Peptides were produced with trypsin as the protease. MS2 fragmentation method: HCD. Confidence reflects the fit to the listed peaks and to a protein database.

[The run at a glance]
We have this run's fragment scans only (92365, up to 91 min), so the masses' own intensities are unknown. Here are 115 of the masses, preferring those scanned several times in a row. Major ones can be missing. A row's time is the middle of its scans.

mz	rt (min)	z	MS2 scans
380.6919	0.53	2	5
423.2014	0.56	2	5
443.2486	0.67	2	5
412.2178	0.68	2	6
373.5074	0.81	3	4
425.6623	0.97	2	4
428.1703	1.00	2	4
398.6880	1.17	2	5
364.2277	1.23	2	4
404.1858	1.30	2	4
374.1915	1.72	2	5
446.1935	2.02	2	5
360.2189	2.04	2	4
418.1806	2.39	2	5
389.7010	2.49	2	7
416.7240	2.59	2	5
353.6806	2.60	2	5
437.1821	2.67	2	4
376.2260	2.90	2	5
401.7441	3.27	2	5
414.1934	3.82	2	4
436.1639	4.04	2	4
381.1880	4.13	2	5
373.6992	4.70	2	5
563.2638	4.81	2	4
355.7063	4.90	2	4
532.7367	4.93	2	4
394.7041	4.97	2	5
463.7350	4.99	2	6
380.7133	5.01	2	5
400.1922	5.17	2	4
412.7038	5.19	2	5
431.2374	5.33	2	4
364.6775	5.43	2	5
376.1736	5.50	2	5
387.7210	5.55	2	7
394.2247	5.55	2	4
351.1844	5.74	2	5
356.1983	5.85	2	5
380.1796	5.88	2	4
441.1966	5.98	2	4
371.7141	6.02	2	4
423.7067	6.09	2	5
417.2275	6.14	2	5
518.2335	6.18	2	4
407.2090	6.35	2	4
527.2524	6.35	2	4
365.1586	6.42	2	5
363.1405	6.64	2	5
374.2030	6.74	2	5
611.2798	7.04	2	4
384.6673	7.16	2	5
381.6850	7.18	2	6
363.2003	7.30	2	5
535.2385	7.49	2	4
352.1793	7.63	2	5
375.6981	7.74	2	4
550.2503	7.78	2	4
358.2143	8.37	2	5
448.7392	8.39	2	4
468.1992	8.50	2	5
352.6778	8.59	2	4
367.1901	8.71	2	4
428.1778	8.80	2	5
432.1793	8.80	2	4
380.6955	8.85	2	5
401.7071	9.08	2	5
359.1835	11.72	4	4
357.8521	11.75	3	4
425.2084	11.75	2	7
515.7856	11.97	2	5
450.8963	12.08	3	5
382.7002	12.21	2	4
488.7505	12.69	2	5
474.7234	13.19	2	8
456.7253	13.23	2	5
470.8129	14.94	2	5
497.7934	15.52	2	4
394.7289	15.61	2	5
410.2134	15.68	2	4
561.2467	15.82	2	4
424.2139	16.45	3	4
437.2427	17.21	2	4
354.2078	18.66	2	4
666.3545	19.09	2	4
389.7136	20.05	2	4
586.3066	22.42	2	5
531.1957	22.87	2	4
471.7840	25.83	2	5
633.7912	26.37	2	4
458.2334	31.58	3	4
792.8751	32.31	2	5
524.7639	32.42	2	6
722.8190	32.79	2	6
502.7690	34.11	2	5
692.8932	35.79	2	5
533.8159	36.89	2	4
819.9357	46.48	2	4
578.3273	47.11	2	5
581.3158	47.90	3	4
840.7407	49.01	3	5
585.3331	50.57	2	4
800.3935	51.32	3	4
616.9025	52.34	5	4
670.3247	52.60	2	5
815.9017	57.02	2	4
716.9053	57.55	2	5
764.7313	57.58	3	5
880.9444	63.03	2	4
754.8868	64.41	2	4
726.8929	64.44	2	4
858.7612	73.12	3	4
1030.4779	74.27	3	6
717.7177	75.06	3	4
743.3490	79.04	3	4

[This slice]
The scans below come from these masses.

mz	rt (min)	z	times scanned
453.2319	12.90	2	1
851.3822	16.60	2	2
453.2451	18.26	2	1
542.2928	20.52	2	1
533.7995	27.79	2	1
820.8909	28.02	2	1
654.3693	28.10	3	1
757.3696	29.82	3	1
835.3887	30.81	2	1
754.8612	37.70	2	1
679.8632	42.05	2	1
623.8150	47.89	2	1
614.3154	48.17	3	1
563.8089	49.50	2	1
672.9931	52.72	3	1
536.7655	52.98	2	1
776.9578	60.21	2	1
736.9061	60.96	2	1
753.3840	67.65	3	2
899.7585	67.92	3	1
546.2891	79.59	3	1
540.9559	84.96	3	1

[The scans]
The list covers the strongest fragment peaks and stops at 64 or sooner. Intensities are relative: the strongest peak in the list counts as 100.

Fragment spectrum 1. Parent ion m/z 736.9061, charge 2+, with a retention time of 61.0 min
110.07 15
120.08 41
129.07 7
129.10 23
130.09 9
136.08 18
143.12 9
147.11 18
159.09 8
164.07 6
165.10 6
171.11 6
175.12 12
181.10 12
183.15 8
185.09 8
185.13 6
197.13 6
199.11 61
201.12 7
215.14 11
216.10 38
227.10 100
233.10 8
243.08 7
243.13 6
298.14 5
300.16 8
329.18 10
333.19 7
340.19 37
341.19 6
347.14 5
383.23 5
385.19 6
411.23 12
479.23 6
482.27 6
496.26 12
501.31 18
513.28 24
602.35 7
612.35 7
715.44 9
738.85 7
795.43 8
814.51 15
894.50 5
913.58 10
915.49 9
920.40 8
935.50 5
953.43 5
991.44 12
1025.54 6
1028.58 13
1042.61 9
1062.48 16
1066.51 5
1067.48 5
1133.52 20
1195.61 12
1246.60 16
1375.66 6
Labelled peaks: 147.11 y1 +K; 501.31 y5; 602.35 y6 +T; 715.44 y7 +L; 814.51 y8 +V; 913.58 y9 +V; 129.10 y1-18; 130.09 y1-17; 243.08 b2-18; 233.10 a2
Best match: EMGLEVVLTPTGVK
Chance of being right: 90%

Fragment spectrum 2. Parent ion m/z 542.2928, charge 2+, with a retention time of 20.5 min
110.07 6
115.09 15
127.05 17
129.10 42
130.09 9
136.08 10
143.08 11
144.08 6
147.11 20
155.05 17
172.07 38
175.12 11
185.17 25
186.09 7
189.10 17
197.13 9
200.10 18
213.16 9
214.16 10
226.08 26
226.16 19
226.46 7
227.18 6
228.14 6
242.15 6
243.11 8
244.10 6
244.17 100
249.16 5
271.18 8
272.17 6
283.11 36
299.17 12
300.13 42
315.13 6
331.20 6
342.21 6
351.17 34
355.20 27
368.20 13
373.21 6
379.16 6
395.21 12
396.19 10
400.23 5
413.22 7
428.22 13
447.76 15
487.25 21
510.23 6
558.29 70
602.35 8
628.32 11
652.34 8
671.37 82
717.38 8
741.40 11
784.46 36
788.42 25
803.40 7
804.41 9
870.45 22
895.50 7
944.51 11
Labelled peaks: 147.11 y1 +K; 244.17 y2 +P; 373.21 y3 +E; 487.25 y4 +N; 558.29 y5 +A; 671.37 y6 +L; 784.46 y7 +L; 172.07 b2 +GN; 300.13 b3 +Q; 413.22 b4 +L; 129.10 y1-18; 130.09 y1-17; 226.16 y2-18; 355.20 y3-18; 895.50 y8-17; 447.76 y8-18^2+; 155.05 b2-17; 283.11 b3-17; 395.21 b4-18; 396.19 b4-17; 144.08 a2; 186.09 int. AN; 214.16 int. QL-28; 226.08 int. NE-18; 227.18 int. LL; 242.15 int. QL; 243.11 int. NQ; 244.10 int. NE; 299.17 int. LAN; 315.13 int. ANE; 428.22 int. LANE
Best match: GNQLLANEPK
Chance of being right: 99%
Apparently also in the isolation window: LVEINNQPR/2 at m/z 541.80, with 175.12 y1; 213.16 b2; 272.17 y2; 342.21 b3; 628.32 y5; 741.40 y6; 870.45 y7

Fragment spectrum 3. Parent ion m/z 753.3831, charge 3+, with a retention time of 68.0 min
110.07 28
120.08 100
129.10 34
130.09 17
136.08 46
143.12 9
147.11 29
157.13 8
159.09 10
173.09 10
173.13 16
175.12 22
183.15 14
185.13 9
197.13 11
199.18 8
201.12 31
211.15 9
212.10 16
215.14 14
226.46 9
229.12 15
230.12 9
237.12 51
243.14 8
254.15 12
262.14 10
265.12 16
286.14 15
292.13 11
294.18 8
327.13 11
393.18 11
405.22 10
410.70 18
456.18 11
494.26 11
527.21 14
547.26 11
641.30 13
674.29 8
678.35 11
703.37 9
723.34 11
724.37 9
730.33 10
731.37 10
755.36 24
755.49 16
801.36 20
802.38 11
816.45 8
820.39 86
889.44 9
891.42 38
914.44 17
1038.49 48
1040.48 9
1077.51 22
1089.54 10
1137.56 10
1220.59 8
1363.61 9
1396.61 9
Labelled peaks: 147.11 y1 +K; 294.18 y2 +F; 494.26 y4 +EA; 723.34 y6 +ND; 820.39 y7 +P; 410.70 y7^2+; 891.42 y8 +A; 1038.49 y9 +F; 1137.56 y10 +V; 265.12 b2 +TY; 393.18 b3 +Q; 678.35 b6 +TAI; 129.10 y1-18; 130.09 y1-17; 802.38 y7-18; 1220.59 y11-18; 547.26 b5-18; 731.37 b7-18; 889.44 b9-18; 237.12 a2; 157.13 int. AI-28; 173.09 int. TA; 173.13 int. TV-28; 185.13 int. AI; 197.13 int. LT-18; 201.12 int. TV; 212.10 int. PN; 215.14 int. LT; 230.12 int. QT; 292.13 int. YQ; 327.13 int. PND; 456.18 int. PNDE; 527.21 int. PNDEA; 120.08 imm F; 136.08 imm Y
Best match: TYQTAIATGLTVFAPNDEAFK
Chance of being right: 99%

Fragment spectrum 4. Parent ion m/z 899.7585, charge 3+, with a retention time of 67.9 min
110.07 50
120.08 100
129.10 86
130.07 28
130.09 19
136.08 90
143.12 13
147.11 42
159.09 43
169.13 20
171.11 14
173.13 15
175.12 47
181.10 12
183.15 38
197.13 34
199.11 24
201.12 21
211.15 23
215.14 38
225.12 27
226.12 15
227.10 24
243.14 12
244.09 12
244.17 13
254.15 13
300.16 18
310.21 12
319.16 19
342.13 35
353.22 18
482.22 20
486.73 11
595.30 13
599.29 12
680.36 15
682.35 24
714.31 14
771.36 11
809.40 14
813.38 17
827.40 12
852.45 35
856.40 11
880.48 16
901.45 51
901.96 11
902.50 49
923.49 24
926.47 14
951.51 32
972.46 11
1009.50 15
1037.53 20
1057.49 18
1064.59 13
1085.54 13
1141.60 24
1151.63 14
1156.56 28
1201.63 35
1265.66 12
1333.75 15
Labelled peaks: 147.11 y1 +K; 319.16 y3 +GD; 482.22 y4 +Y; 595.30 y5 +L; 682.35 y6 +S; 852.45 y8 +GL; 923.49 y9 +A; 1037.53 y10 +N; 771.36 y14^2+; 197.13 b2 +VP; 813.38 b7; 926.47 b8 +L; 1156.56 b10 +TE; 129.10 y1-18; 130.09 y1-17; 1009.50 b9-18; 169.13 a2; 342.13 int. PED; 599.29 int. PPEFQ; 120.08 imm F; 136.08 imm Y
Best match: VPPEFQDLTEPEDYNAGLSLYGDK
Chance of being right: 85%
Lower-ranked matches: other, probability 15%

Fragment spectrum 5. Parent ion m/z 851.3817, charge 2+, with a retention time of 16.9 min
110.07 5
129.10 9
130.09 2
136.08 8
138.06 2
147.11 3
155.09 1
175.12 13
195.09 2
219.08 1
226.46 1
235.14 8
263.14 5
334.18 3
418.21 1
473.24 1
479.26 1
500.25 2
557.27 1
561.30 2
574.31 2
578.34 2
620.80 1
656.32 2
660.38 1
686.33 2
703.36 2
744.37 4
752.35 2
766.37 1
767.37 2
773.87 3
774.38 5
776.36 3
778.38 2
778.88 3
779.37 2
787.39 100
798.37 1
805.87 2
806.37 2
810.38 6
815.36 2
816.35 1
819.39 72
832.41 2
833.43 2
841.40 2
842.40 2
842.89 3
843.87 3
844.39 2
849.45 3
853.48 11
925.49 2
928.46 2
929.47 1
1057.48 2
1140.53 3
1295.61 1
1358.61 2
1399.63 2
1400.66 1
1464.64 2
Labelled peaks: 175.12 y1 +R; 418.21 y3 +NE; 574.31 y4 +R; 703.36 y5 +E; 832.41 y6 +E; 473.24 y7^2+ +L; 263.14 b2 +YV; 334.18 b3 +A; 557.27 y4-17; 686.33 y5-17; 815.36 y6-17; 928.46 y7-17; 1057.48 y8-17; 235.14 a2; 819.39 precursor-64^2+; 842.40 precursor-18^2+; 842.89 precursor-17^2+; 136.08 imm Y
Best match: YVAM[Oxidation]M[Oxidation]ELEERNER
Chance of being right: 99%

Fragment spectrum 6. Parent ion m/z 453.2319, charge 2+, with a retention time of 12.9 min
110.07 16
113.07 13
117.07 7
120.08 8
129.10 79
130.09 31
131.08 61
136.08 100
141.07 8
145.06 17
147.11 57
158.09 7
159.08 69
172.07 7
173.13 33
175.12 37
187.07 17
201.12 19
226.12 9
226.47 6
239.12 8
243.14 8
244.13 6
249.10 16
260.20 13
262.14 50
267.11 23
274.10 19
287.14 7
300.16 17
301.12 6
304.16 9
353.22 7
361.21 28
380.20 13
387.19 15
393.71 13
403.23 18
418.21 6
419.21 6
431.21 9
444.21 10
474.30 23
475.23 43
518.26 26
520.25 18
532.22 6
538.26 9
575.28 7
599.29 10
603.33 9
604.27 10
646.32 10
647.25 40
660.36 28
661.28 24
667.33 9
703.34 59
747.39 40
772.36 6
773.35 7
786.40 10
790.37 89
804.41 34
Labelled peaks: 147.11 y1 +K; 262.14 y2 +D; 361.21 y3 +V; 474.30 y4 +L; 603.33 y5 +E; 660.36 y6 +G; 747.39 y7 +S; 804.41 y8 +G; 159.08 b2 +TG; 129.10 y1-18; 130.09 y1-17; 244.13 y2-18; 786.40 y8-18; 393.71 y8-18^2+; 141.07 b2-18; 131.08 a2; 274.10 int. SGE; 300.16 int. GEL; 387.19 int. SGEL
Best match: TGSGELVDK
Chance of being right: 99%

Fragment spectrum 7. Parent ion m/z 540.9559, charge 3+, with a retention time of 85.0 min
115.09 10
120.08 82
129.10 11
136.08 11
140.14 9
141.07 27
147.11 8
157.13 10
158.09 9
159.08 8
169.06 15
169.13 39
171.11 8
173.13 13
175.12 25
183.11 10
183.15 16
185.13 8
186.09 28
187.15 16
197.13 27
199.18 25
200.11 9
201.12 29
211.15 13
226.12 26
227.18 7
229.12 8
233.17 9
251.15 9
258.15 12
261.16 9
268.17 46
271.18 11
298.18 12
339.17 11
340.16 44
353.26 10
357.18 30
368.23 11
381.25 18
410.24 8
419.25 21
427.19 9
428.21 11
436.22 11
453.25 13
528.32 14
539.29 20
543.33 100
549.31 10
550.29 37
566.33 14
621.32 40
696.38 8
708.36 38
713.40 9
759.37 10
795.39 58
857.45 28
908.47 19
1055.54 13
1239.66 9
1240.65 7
Labelled peaks: 175.12 y1 +R; 419.25 y3 +ML; 550.29 y4 +M; 621.32 y5 +A; 708.36 y6 +S; 795.39 y7 +S; 908.47 y8 +L; 1055.54 y9 +F; 1239.66 y11 +AL; 186.09 b2 +AN; 453.25 b5 +PVA; 566.33 b6 +L; 713.40 b7 +F; 271.18 y2-17; 169.06 b2-17; 436.22 b5-17; 549.31 b6-17; 696.38 b7-17; 158.09 a2; 268.17 int. PVA; 381.25 int. PVAL; 528.32 int. PVALF; 120.08 imm F
Best match: ANPVALFLSSAMMLR
Chance of being right: 99%

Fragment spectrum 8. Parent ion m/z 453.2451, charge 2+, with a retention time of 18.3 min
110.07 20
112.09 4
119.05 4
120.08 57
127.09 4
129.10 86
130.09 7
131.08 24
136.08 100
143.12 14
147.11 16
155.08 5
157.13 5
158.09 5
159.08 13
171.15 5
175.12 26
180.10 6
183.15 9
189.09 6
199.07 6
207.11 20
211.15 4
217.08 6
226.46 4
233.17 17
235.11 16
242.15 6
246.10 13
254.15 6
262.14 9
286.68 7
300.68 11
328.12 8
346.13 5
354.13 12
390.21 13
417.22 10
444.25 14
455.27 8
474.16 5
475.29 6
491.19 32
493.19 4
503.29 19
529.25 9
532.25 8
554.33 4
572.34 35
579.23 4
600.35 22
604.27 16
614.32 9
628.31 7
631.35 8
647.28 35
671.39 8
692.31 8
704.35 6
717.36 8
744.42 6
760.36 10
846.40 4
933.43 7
Labelled peaks: 175.12 y1 +R; 390.21 y3 +QS; 503.29 y4 +L; 600.35 y5 +P; 300.68 y5^2+; 671.39 y6 +A; 235.11 b2 +FS; 158.09 y1-17; 207.11 a2; 444.25 precursor-18^2+; 112.09 imm R-17; 120.08 imm F
Best match: FSAPLQSR
Chance of being right: 70%
Lower-ranked matches: AYAPIASGR, probability 5%; other, probability 25%

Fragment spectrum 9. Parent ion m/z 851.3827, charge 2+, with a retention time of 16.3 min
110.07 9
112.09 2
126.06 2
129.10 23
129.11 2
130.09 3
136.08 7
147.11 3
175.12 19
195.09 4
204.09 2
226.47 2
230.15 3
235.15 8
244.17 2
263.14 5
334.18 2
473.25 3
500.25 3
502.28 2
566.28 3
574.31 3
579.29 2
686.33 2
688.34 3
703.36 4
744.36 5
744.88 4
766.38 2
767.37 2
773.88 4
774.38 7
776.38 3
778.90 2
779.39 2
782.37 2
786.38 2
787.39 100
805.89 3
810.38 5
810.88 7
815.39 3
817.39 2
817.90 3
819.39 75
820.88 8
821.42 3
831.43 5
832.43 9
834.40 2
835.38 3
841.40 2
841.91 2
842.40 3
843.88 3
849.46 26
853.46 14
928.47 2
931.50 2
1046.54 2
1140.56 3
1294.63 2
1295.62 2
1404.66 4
Same precursor as scan 5. Recurring here: scan 5's b2, b3, y1, y4, y5 and y7^2+.
Labelled peaks: 175.12 y1 +R; 574.31 y4 +RNE; 703.36 y5 +E; 473.25 y7^2+ +LE; 263.14 b2 +YV; 334.18 b3 +A; 686.33 y5-17; 815.39 y6-17; 928.47 y7-17; 235.15 a2; 819.39 precursor-64^2+; 842.40 precursor-18^2+; 112.09 imm R-17; 129.11 imm R; 136.08 imm Y
Best match: YVAM[Oxidation]M[Oxidation]ELEERNER
Chance of being right: 90%

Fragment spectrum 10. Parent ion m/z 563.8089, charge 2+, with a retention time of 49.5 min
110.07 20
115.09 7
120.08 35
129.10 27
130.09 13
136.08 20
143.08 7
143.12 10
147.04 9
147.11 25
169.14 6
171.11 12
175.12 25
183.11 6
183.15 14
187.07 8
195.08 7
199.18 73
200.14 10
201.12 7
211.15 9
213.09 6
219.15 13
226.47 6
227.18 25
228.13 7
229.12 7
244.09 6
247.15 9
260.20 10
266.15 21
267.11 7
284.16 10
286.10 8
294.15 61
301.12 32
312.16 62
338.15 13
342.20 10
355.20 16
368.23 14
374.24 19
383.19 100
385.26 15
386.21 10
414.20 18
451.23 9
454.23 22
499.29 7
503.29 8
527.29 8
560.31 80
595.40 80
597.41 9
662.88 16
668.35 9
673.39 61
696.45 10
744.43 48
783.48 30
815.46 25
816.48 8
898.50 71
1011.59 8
Labelled peaks: 147.11 y1 +K; 260.20 y2 +I; 374.24 y3 +N; 503.29 y4 +E; 560.31 y5 +G; 673.39 y6 +L; 744.43 y7 +A; 815.46 y8 +A; 213.09 b2 +[Gln->pyro-Glu]-QT; 312.16 b3 +V; 383.19 b4 +A; 454.23 b5 +A; 129.10 y1-18; 130.09 y1-17; 499.29 y10-18^2+; 195.08 b2-18; 294.15 b3-18; 284.16 a3; 355.20 a4; 115.09 int. AA-28; 143.08 int. AA; 143.12 int. VA-28; 171.11 int. VA; 183.11 int. TV-18; 187.07 int. GE; 200.14 int. NI-28; 201.12 int. TV; 228.13 int. NI; 244.09 int. EN; 301.12 int. GEN; 414.20 int. LGEN
Best match: [Gln->pyro-Glu]-QTVAALGENIK
Chance of being right: 99%

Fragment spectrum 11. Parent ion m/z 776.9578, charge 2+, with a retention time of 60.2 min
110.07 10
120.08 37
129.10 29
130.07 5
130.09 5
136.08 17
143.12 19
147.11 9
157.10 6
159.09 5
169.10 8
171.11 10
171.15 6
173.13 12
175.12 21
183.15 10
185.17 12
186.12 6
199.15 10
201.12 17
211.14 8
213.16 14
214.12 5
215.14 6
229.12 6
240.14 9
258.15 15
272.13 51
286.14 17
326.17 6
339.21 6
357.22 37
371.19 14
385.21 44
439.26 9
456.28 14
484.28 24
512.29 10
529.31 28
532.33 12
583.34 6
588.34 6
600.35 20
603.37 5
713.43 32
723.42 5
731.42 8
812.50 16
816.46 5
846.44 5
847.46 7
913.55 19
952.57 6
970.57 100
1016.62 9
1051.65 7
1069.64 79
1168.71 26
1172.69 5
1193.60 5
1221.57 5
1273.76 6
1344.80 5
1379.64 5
Labelled peaks: 175.12 y1 +R; 529.31 y5; 600.35 y6 +A; 713.43 y7 +L; 812.50 y8 +V; 913.55 y9 +T; 970.57 y10 +G; 1069.64 y11 +V; 1168.71 y12 +V; 157.10 b2 +VG; 272.13 b3 +D; 385.21 b4 +I; 484.28 b5 +V; 583.34 b6 +V; 512.29 y5-17; 952.57 y10-18; 129.10 a2; 357.22 a4; 456.28 a5; 169.10 int. AP; 171.15 int. VV-28; 173.13 int. TV-28; 185.17 int. IV-28; 199.15 int. VV; 201.12 int. TV; 213.16 int. IV; 229.12 int. DI; 240.14 int. VGT-18; 258.15 int. VGT; 286.14 int. GDI; 339.21 int. LAPG
Best match: VGDIVVGTVLAPGSLR
Chance of being right: 95%

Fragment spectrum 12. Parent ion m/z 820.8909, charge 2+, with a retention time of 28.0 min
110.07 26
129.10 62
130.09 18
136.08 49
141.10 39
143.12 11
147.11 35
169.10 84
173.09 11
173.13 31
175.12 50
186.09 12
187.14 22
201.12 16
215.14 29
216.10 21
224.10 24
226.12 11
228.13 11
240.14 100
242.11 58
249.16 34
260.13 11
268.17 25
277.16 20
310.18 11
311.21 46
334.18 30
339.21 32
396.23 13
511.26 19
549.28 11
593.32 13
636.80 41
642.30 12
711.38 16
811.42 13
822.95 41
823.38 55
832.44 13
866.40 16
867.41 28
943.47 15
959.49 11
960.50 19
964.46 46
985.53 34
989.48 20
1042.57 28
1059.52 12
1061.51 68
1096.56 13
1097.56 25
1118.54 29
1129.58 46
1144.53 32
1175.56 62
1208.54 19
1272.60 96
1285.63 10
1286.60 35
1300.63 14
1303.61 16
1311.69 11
Labelled peaks: 175.12 y1 +R; 1208.54 y11; 277.16 b2 +YL; 334.18 b3 +G; 1144.53 y11-64; 1300.63 y13-64; 249.16 a2; 136.08 imm Y
Best match: YLGVSNGNM[Oxidation]QEGSLR
Chance of being right: 90%

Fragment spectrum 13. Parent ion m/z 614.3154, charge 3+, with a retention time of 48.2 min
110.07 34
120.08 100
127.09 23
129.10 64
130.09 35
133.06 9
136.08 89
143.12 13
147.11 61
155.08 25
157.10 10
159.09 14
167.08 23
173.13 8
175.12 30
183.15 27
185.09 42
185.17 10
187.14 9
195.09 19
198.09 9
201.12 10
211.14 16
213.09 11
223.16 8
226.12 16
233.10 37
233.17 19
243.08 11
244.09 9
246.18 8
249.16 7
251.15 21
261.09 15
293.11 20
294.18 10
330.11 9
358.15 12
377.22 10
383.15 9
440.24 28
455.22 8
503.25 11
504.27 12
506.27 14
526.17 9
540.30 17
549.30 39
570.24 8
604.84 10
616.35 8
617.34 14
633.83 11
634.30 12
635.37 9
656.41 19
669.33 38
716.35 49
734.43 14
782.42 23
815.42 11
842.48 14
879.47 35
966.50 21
Labelled peaks: 147.11 y1 +K; 504.27 y4 +LED; 716.35 y6 +PD; 815.42 y7 +V; 251.15 b2 +HL; 734.43 b7; 669.33 b12^2+; 129.10 y1-18; 130.09 y1-17; 617.34 b6-18; 879.47 b8-18; 440.24 b8-18^2+; 223.16 a2; 455.22 int. PDLE; 570.24 int. PDLED; 110.07 imm H; 136.08 imm Y
Best match: HLPVSTVYEVPDLEDK
Chance of being right: 90%
Apparently also in the isolation window: EMSPLYEMVK/2 at m/z 613.79, with 246.18 y2; 261.09 b2; 377.22 y3; 506.27 y4; 782.42 y6; 966.50 y8

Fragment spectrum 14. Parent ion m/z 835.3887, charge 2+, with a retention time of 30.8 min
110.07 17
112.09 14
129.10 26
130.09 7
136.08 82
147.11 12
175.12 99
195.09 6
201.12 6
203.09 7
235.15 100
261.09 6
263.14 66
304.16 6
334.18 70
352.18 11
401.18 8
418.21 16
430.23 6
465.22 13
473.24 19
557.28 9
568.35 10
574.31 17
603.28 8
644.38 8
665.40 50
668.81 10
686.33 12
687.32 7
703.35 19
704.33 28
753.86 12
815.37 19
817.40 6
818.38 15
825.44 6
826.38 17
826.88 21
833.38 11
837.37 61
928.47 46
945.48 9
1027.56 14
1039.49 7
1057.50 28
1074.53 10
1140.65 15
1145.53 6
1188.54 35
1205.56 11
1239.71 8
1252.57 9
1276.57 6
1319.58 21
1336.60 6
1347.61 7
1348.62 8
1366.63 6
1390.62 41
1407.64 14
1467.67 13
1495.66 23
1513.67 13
Relative to scan 5, the neutral mass is about 31.99 Da lighter. Recurring here: that scan's b2, b3, y1, y3, y4, y5 and y7^2+.
Labelled peaks: 175.12 y1 +R; 304.16 y2 +E; 418.21 y3 +N; 574.31 y4 +R; 703.35 y5 +E; 945.48 y7 +LE; 473.24 y7^2+; 1074.53 y8 +E; 1205.56 y9 +M; 603.28 y9^2+; 1336.60 y10 +M; 668.81 y10^2+; 1407.64 y11 +A; 704.33 y11^2+; 753.86 y12^2+ +V; 263.14 b2 +YV; 334.18 b3 +A; 465.22 b4 +M; 1252.57 b10; 1366.63 b11 +N; 1495.66 b12 +E; 401.18 y3-17; 557.28 y4-17; 686.33 y5-17; 815.37 y6-17; 1057.50 y8-17; 1188.54 y9-17; 1319.58 y10-17; 1390.62 y11-17; 235.15 a2; 1467.67 a12; 826.38 precursor-18^2+; 826.88 precursor-17^2+; 203.09 int. AM; 261.09 int. ME; 112.09 imm R-17; 136.08 imm Y
Best match: YVAMMELEERNER
Chance of being right: 99%

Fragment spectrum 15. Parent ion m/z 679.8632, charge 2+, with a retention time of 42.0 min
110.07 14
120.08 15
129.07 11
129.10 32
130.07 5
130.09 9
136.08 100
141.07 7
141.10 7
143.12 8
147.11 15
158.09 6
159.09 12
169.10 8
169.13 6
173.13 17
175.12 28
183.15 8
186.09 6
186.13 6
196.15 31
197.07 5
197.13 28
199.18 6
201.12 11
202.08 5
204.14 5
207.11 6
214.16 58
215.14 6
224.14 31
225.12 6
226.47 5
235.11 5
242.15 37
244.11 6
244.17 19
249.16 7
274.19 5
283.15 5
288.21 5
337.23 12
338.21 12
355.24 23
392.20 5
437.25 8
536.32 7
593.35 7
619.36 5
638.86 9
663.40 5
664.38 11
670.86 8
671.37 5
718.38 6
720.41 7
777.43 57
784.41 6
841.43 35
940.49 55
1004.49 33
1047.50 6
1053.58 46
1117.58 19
Labelled peaks: 175.12 y1 +R; 274.19 y2 +V; 437.25 y3 +Y; 536.32 y4 +V; 784.41 y6 +TM[Oxidation]; 841.43 y7 +G; 1004.49 y8 +Y; 1117.58 y9 +L; 242.15 b2 +QL; 355.24 b3 +L; 158.09 y1-17; 619.36 y5-64; 720.41 y6-64; 777.43 y7-64; 940.49 y8-64; 1053.58 y9-64; 224.14 b2-18; 225.12 b2-17; 337.23 b3-18; 338.21 b3-17; 214.16 a2; 670.86 precursor-18^2+; 136.08 imm Y
Best match: QLLYGTM[Oxidation]VYVR
Chance of being right: 99%

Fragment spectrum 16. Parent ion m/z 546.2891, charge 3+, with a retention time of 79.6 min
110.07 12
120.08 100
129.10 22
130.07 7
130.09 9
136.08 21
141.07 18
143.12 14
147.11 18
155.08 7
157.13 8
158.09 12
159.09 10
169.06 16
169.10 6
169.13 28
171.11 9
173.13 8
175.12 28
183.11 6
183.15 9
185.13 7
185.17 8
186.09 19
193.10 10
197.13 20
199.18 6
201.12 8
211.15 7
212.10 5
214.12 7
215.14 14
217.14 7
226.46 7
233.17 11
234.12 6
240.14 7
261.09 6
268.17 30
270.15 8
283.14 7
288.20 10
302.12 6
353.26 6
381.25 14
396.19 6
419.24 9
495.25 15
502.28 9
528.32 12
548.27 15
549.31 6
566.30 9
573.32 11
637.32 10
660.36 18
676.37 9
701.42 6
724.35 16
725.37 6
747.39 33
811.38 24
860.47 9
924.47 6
Relative to scan 7, the neutral mass is about 16.00 Da heavier. Recurring here: scan 7's b2, y1 and y3. Shifted by that mass: that scan's y5 to 637.32, y6 to 724.35, y7 to 811.38, y8 to 924.47.
Labelled peaks: 175.12 y1 +R; 288.20 y2 +L; 419.24 y3 +M; 637.32 y5 +AM[Oxidation]; 724.35 y6 +S; 811.38 y7 +S; 924.47 y8 +L; 186.09 b2 +AN; 283.14 b3 +P; 502.28 y4-64; 548.27 y4-18; 573.32 y5-64; 660.36 y6-64; 747.39 y7-64; 860.47 y8-64; 169.06 b2-17; 549.31 b6-17; 158.09 a2; 268.17 int. PVA; 381.25 int. PVAL; 528.32 int. PVALF; 120.08 imm F
Best match: ANPVALFLSSAM[Oxidation]MLR
Chance of being right: 95%

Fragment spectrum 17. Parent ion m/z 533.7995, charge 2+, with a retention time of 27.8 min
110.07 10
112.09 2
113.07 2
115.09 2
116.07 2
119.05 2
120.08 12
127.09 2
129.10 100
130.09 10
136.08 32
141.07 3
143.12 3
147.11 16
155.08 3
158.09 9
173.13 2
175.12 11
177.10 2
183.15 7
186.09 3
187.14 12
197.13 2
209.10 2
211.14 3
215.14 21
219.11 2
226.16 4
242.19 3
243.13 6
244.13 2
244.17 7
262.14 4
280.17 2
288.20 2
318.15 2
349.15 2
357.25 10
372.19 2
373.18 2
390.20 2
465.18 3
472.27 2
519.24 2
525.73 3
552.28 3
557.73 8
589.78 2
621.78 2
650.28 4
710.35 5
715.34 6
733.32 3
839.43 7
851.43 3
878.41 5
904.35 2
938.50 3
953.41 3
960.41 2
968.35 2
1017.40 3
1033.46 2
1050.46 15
Labelled peaks: 147.11 y1 +K; 357.25 y3 +PI; 472.27 y4 +D; 839.43 y7 +GFY; 938.50 y8 +V; 710.35 b6; 129.10 y1-18; 130.09 y1-17; 242.19 y2-18; 211.14 b2-17; 120.08 imm F; 136.08 imm Y
Best match: KVGFYDPIK
Chance of being right: 98%

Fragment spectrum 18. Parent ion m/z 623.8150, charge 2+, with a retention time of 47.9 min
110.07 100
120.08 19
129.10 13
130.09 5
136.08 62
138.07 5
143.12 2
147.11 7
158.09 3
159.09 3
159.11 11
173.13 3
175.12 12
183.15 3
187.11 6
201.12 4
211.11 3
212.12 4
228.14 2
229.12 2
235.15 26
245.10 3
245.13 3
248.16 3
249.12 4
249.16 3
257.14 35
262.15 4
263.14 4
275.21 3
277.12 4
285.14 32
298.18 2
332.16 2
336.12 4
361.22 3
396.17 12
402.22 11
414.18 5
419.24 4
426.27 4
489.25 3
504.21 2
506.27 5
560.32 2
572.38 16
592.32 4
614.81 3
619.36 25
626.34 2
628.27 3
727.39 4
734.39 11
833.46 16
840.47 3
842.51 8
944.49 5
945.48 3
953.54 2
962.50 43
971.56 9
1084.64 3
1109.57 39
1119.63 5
Labelled peaks: 175.12 y1 +R; 419.24 y3 +PF; 506.27 y4 +S; 619.36 y5 +L; 734.39 y6 +D; 833.46 y7 +V; 962.50 y8 +E; 1109.57 y9 +F; 285.14 b2 +HF; 414.18 b3 +E; 628.27 b5 +VD; 158.09 y1-17; 402.22 y3-17; 489.25 y4-17; 944.49 y8-18; 396.17 b3-18; 257.14 a2; 614.81 precursor-18^2+; 173.13 int. LS-28; 201.12 int. LS; 211.11 int. EV-18; 229.12 int. EV; 245.13 int. PF; 249.12 int. FE-28; 277.12 int. FE; 298.18 int. LSP; 332.16 int. SPF; 110.07 imm H; 120.08 imm F
Best match: HFEVDLSPFR
Chance of being right: 99%
Apparently also in the isolation window: YVSVGDYIEGNVPSLKK/3 at m/z 623.33, with 147.11 y1; 263.14 b2; 275.21 y2; 572.38 y5; 842.51 y8; 971.56 y9; 1084.64 y10

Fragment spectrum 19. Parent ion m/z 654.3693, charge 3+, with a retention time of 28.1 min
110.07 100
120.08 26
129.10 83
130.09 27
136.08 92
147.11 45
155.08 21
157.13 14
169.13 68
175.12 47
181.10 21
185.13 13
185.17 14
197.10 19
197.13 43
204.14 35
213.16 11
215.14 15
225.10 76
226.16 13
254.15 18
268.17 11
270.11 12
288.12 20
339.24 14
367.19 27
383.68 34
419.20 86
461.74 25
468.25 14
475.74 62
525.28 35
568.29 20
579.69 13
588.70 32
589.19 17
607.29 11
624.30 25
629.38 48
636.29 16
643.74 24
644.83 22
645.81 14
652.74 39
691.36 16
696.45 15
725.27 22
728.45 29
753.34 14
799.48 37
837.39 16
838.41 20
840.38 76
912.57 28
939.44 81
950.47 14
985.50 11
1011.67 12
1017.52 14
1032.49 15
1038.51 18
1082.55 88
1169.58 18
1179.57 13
Labelled peaks: 175.12 y1 +R; 629.38 y6; 728.45 y7 +V; 799.48 y8 +A; 912.57 y9 +L; 383.68 b6^2+; 837.39 b7 +A; 419.20 b7^2+; 950.47 b8 +I; 475.74 b8^2+; 525.28 b9^2+ +V; 110.07 imm H
Best match: LREDHDAIVLAVGATKPR
Chance of being right: 90%

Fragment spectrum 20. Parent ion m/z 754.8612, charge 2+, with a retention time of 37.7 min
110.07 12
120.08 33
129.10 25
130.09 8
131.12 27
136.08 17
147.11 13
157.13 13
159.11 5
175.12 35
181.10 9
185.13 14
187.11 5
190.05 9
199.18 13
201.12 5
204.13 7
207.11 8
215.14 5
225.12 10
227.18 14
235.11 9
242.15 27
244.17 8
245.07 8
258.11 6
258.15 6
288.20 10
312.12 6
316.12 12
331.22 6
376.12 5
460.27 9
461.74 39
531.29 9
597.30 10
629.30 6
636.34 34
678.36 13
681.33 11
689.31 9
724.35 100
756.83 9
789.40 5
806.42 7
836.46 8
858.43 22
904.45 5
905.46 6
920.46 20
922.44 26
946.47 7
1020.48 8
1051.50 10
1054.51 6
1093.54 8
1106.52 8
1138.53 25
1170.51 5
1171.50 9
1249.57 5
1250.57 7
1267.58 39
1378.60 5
Labelled peaks: 175.12 y1 +R; 288.20 y2 +L; 531.29 y4 +NE; 678.36 y5 +F; 806.42 y6 +Q; 920.46 y7 +N; 1051.50 y8 +M; 1138.53 y9 +S; 1267.58 y10 +E; 242.15 b2 +LQ; 789.40 y6-17; 1249.57 y10-18; 1378.60 y11-17; 689.31 y11-18^2+; 225.12 b2-17; 120.08 imm F; 1250.57 y10-18 iso1
Best match: LQESMNQFNELR
Chance of being right: 99%

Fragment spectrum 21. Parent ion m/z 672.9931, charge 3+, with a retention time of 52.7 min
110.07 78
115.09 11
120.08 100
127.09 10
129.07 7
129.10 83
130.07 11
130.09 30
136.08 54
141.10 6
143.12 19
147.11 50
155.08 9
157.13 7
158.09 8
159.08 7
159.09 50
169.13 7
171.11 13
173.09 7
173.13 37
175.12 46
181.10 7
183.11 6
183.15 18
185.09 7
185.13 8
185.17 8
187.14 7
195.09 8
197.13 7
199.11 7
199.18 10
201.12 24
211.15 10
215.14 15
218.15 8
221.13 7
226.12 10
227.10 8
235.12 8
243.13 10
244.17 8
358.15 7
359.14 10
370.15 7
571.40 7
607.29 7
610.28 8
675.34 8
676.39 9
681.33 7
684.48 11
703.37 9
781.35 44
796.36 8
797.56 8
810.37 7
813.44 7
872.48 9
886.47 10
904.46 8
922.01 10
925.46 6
Labelled peaks: none
Best match: unassigned

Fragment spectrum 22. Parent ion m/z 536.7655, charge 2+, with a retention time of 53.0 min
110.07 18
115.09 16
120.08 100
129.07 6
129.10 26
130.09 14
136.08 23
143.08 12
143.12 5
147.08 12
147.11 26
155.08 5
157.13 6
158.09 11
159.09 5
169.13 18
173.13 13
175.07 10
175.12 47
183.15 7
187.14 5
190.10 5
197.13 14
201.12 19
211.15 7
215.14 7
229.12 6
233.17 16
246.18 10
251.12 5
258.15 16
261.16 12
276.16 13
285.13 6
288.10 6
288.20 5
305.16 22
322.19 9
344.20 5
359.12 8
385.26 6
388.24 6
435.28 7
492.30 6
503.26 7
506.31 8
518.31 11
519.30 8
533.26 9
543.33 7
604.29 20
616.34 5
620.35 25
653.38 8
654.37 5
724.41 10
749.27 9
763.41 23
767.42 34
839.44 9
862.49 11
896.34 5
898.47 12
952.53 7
Labelled peaks: 175.12 y1 +R; 322.19 y2 +F; 435.28 y3 +L; 506.31 y4 +A; 620.35 y5 +N; 767.42 y6 +F; 898.47 y7 +M; 175.07 b2 +SS; 158.09 y1-17; 305.16 y2-17; 288.10 b3-18; 147.08 a2; 120.08 imm F
Best match: SSMFNALFR
Chance of being right: 99%

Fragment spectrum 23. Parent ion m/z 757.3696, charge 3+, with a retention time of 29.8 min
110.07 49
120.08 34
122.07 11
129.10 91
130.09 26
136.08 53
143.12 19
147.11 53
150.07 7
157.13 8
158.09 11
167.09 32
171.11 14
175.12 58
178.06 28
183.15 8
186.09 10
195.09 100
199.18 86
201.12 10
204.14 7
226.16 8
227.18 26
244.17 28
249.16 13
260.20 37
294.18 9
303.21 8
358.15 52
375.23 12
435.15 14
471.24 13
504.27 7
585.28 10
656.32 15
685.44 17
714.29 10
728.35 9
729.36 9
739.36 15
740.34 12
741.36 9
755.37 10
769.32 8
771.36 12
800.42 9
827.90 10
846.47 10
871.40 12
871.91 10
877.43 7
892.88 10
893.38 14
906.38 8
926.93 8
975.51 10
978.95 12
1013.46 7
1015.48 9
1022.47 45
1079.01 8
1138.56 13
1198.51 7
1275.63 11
Labelled peaks: 147.11 y1 +K; 260.20 y2 +L; 375.23 y3 +D; 504.27 y4 +E; 846.47 y7 +TQI; 975.51 y8 +E; 1138.56 y9 +Y; 1275.63 y10 +H; 771.36 y12^2+ +HE; 871.40 y14^2+ +AE; 978.95 y16^2+ +SQ; 1022.47 y17^2+ +S; 1079.01 y18^2+ +L; 227.18 b2 +LL; 129.10 y1-18; 130.09 y1-17; 926.93 y15-17^2+; 1013.46 y17-18^2+; 199.18 a2; 110.07 imm H; 136.08 imm Y
Best match: LLSSQAEHEHYETQIEDLK
Chance of being right: 99%

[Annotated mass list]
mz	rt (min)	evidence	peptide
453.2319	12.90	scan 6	TGSGELVDK
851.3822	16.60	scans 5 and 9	YVAM[Oxidation]M[Oxidation]ELEERNER
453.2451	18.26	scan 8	FSAPLQSR (uncertain)
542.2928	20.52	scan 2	GNQLLANEPK
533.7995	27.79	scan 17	KVGFYDPIK
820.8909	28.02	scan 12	YLGVSNGNM[Oxidation]QEGSLR
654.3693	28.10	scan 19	LREDHDAIVLAVGATKPR
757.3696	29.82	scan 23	LLSSQAEHEHYETQIEDLK
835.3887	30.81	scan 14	YVAMMELEERNER
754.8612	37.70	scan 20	LQESMNQFNELR
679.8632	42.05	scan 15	QLLYGTM[Oxidation]VYVR
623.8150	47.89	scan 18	HFEVDLSPFR
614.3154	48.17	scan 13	HLPVSTVYEVPDLEDK
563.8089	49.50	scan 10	[Gln->pyro-Glu]-QTVAALGENIK
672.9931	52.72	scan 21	no label
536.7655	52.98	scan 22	SSMFNALFR
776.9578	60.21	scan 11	VGDIVVGTVLAPGSLR
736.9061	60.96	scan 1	EMGLEVVLTPTGVK
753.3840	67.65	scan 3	TYQTAIATGLTVFAPNDEAFK
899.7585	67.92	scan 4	VPPEFQDLTEPEDYNAGLSLYGDK
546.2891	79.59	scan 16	ANPVALFLSSAM[Oxidation]MLR
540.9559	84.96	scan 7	ANPVALFLSSAMMLR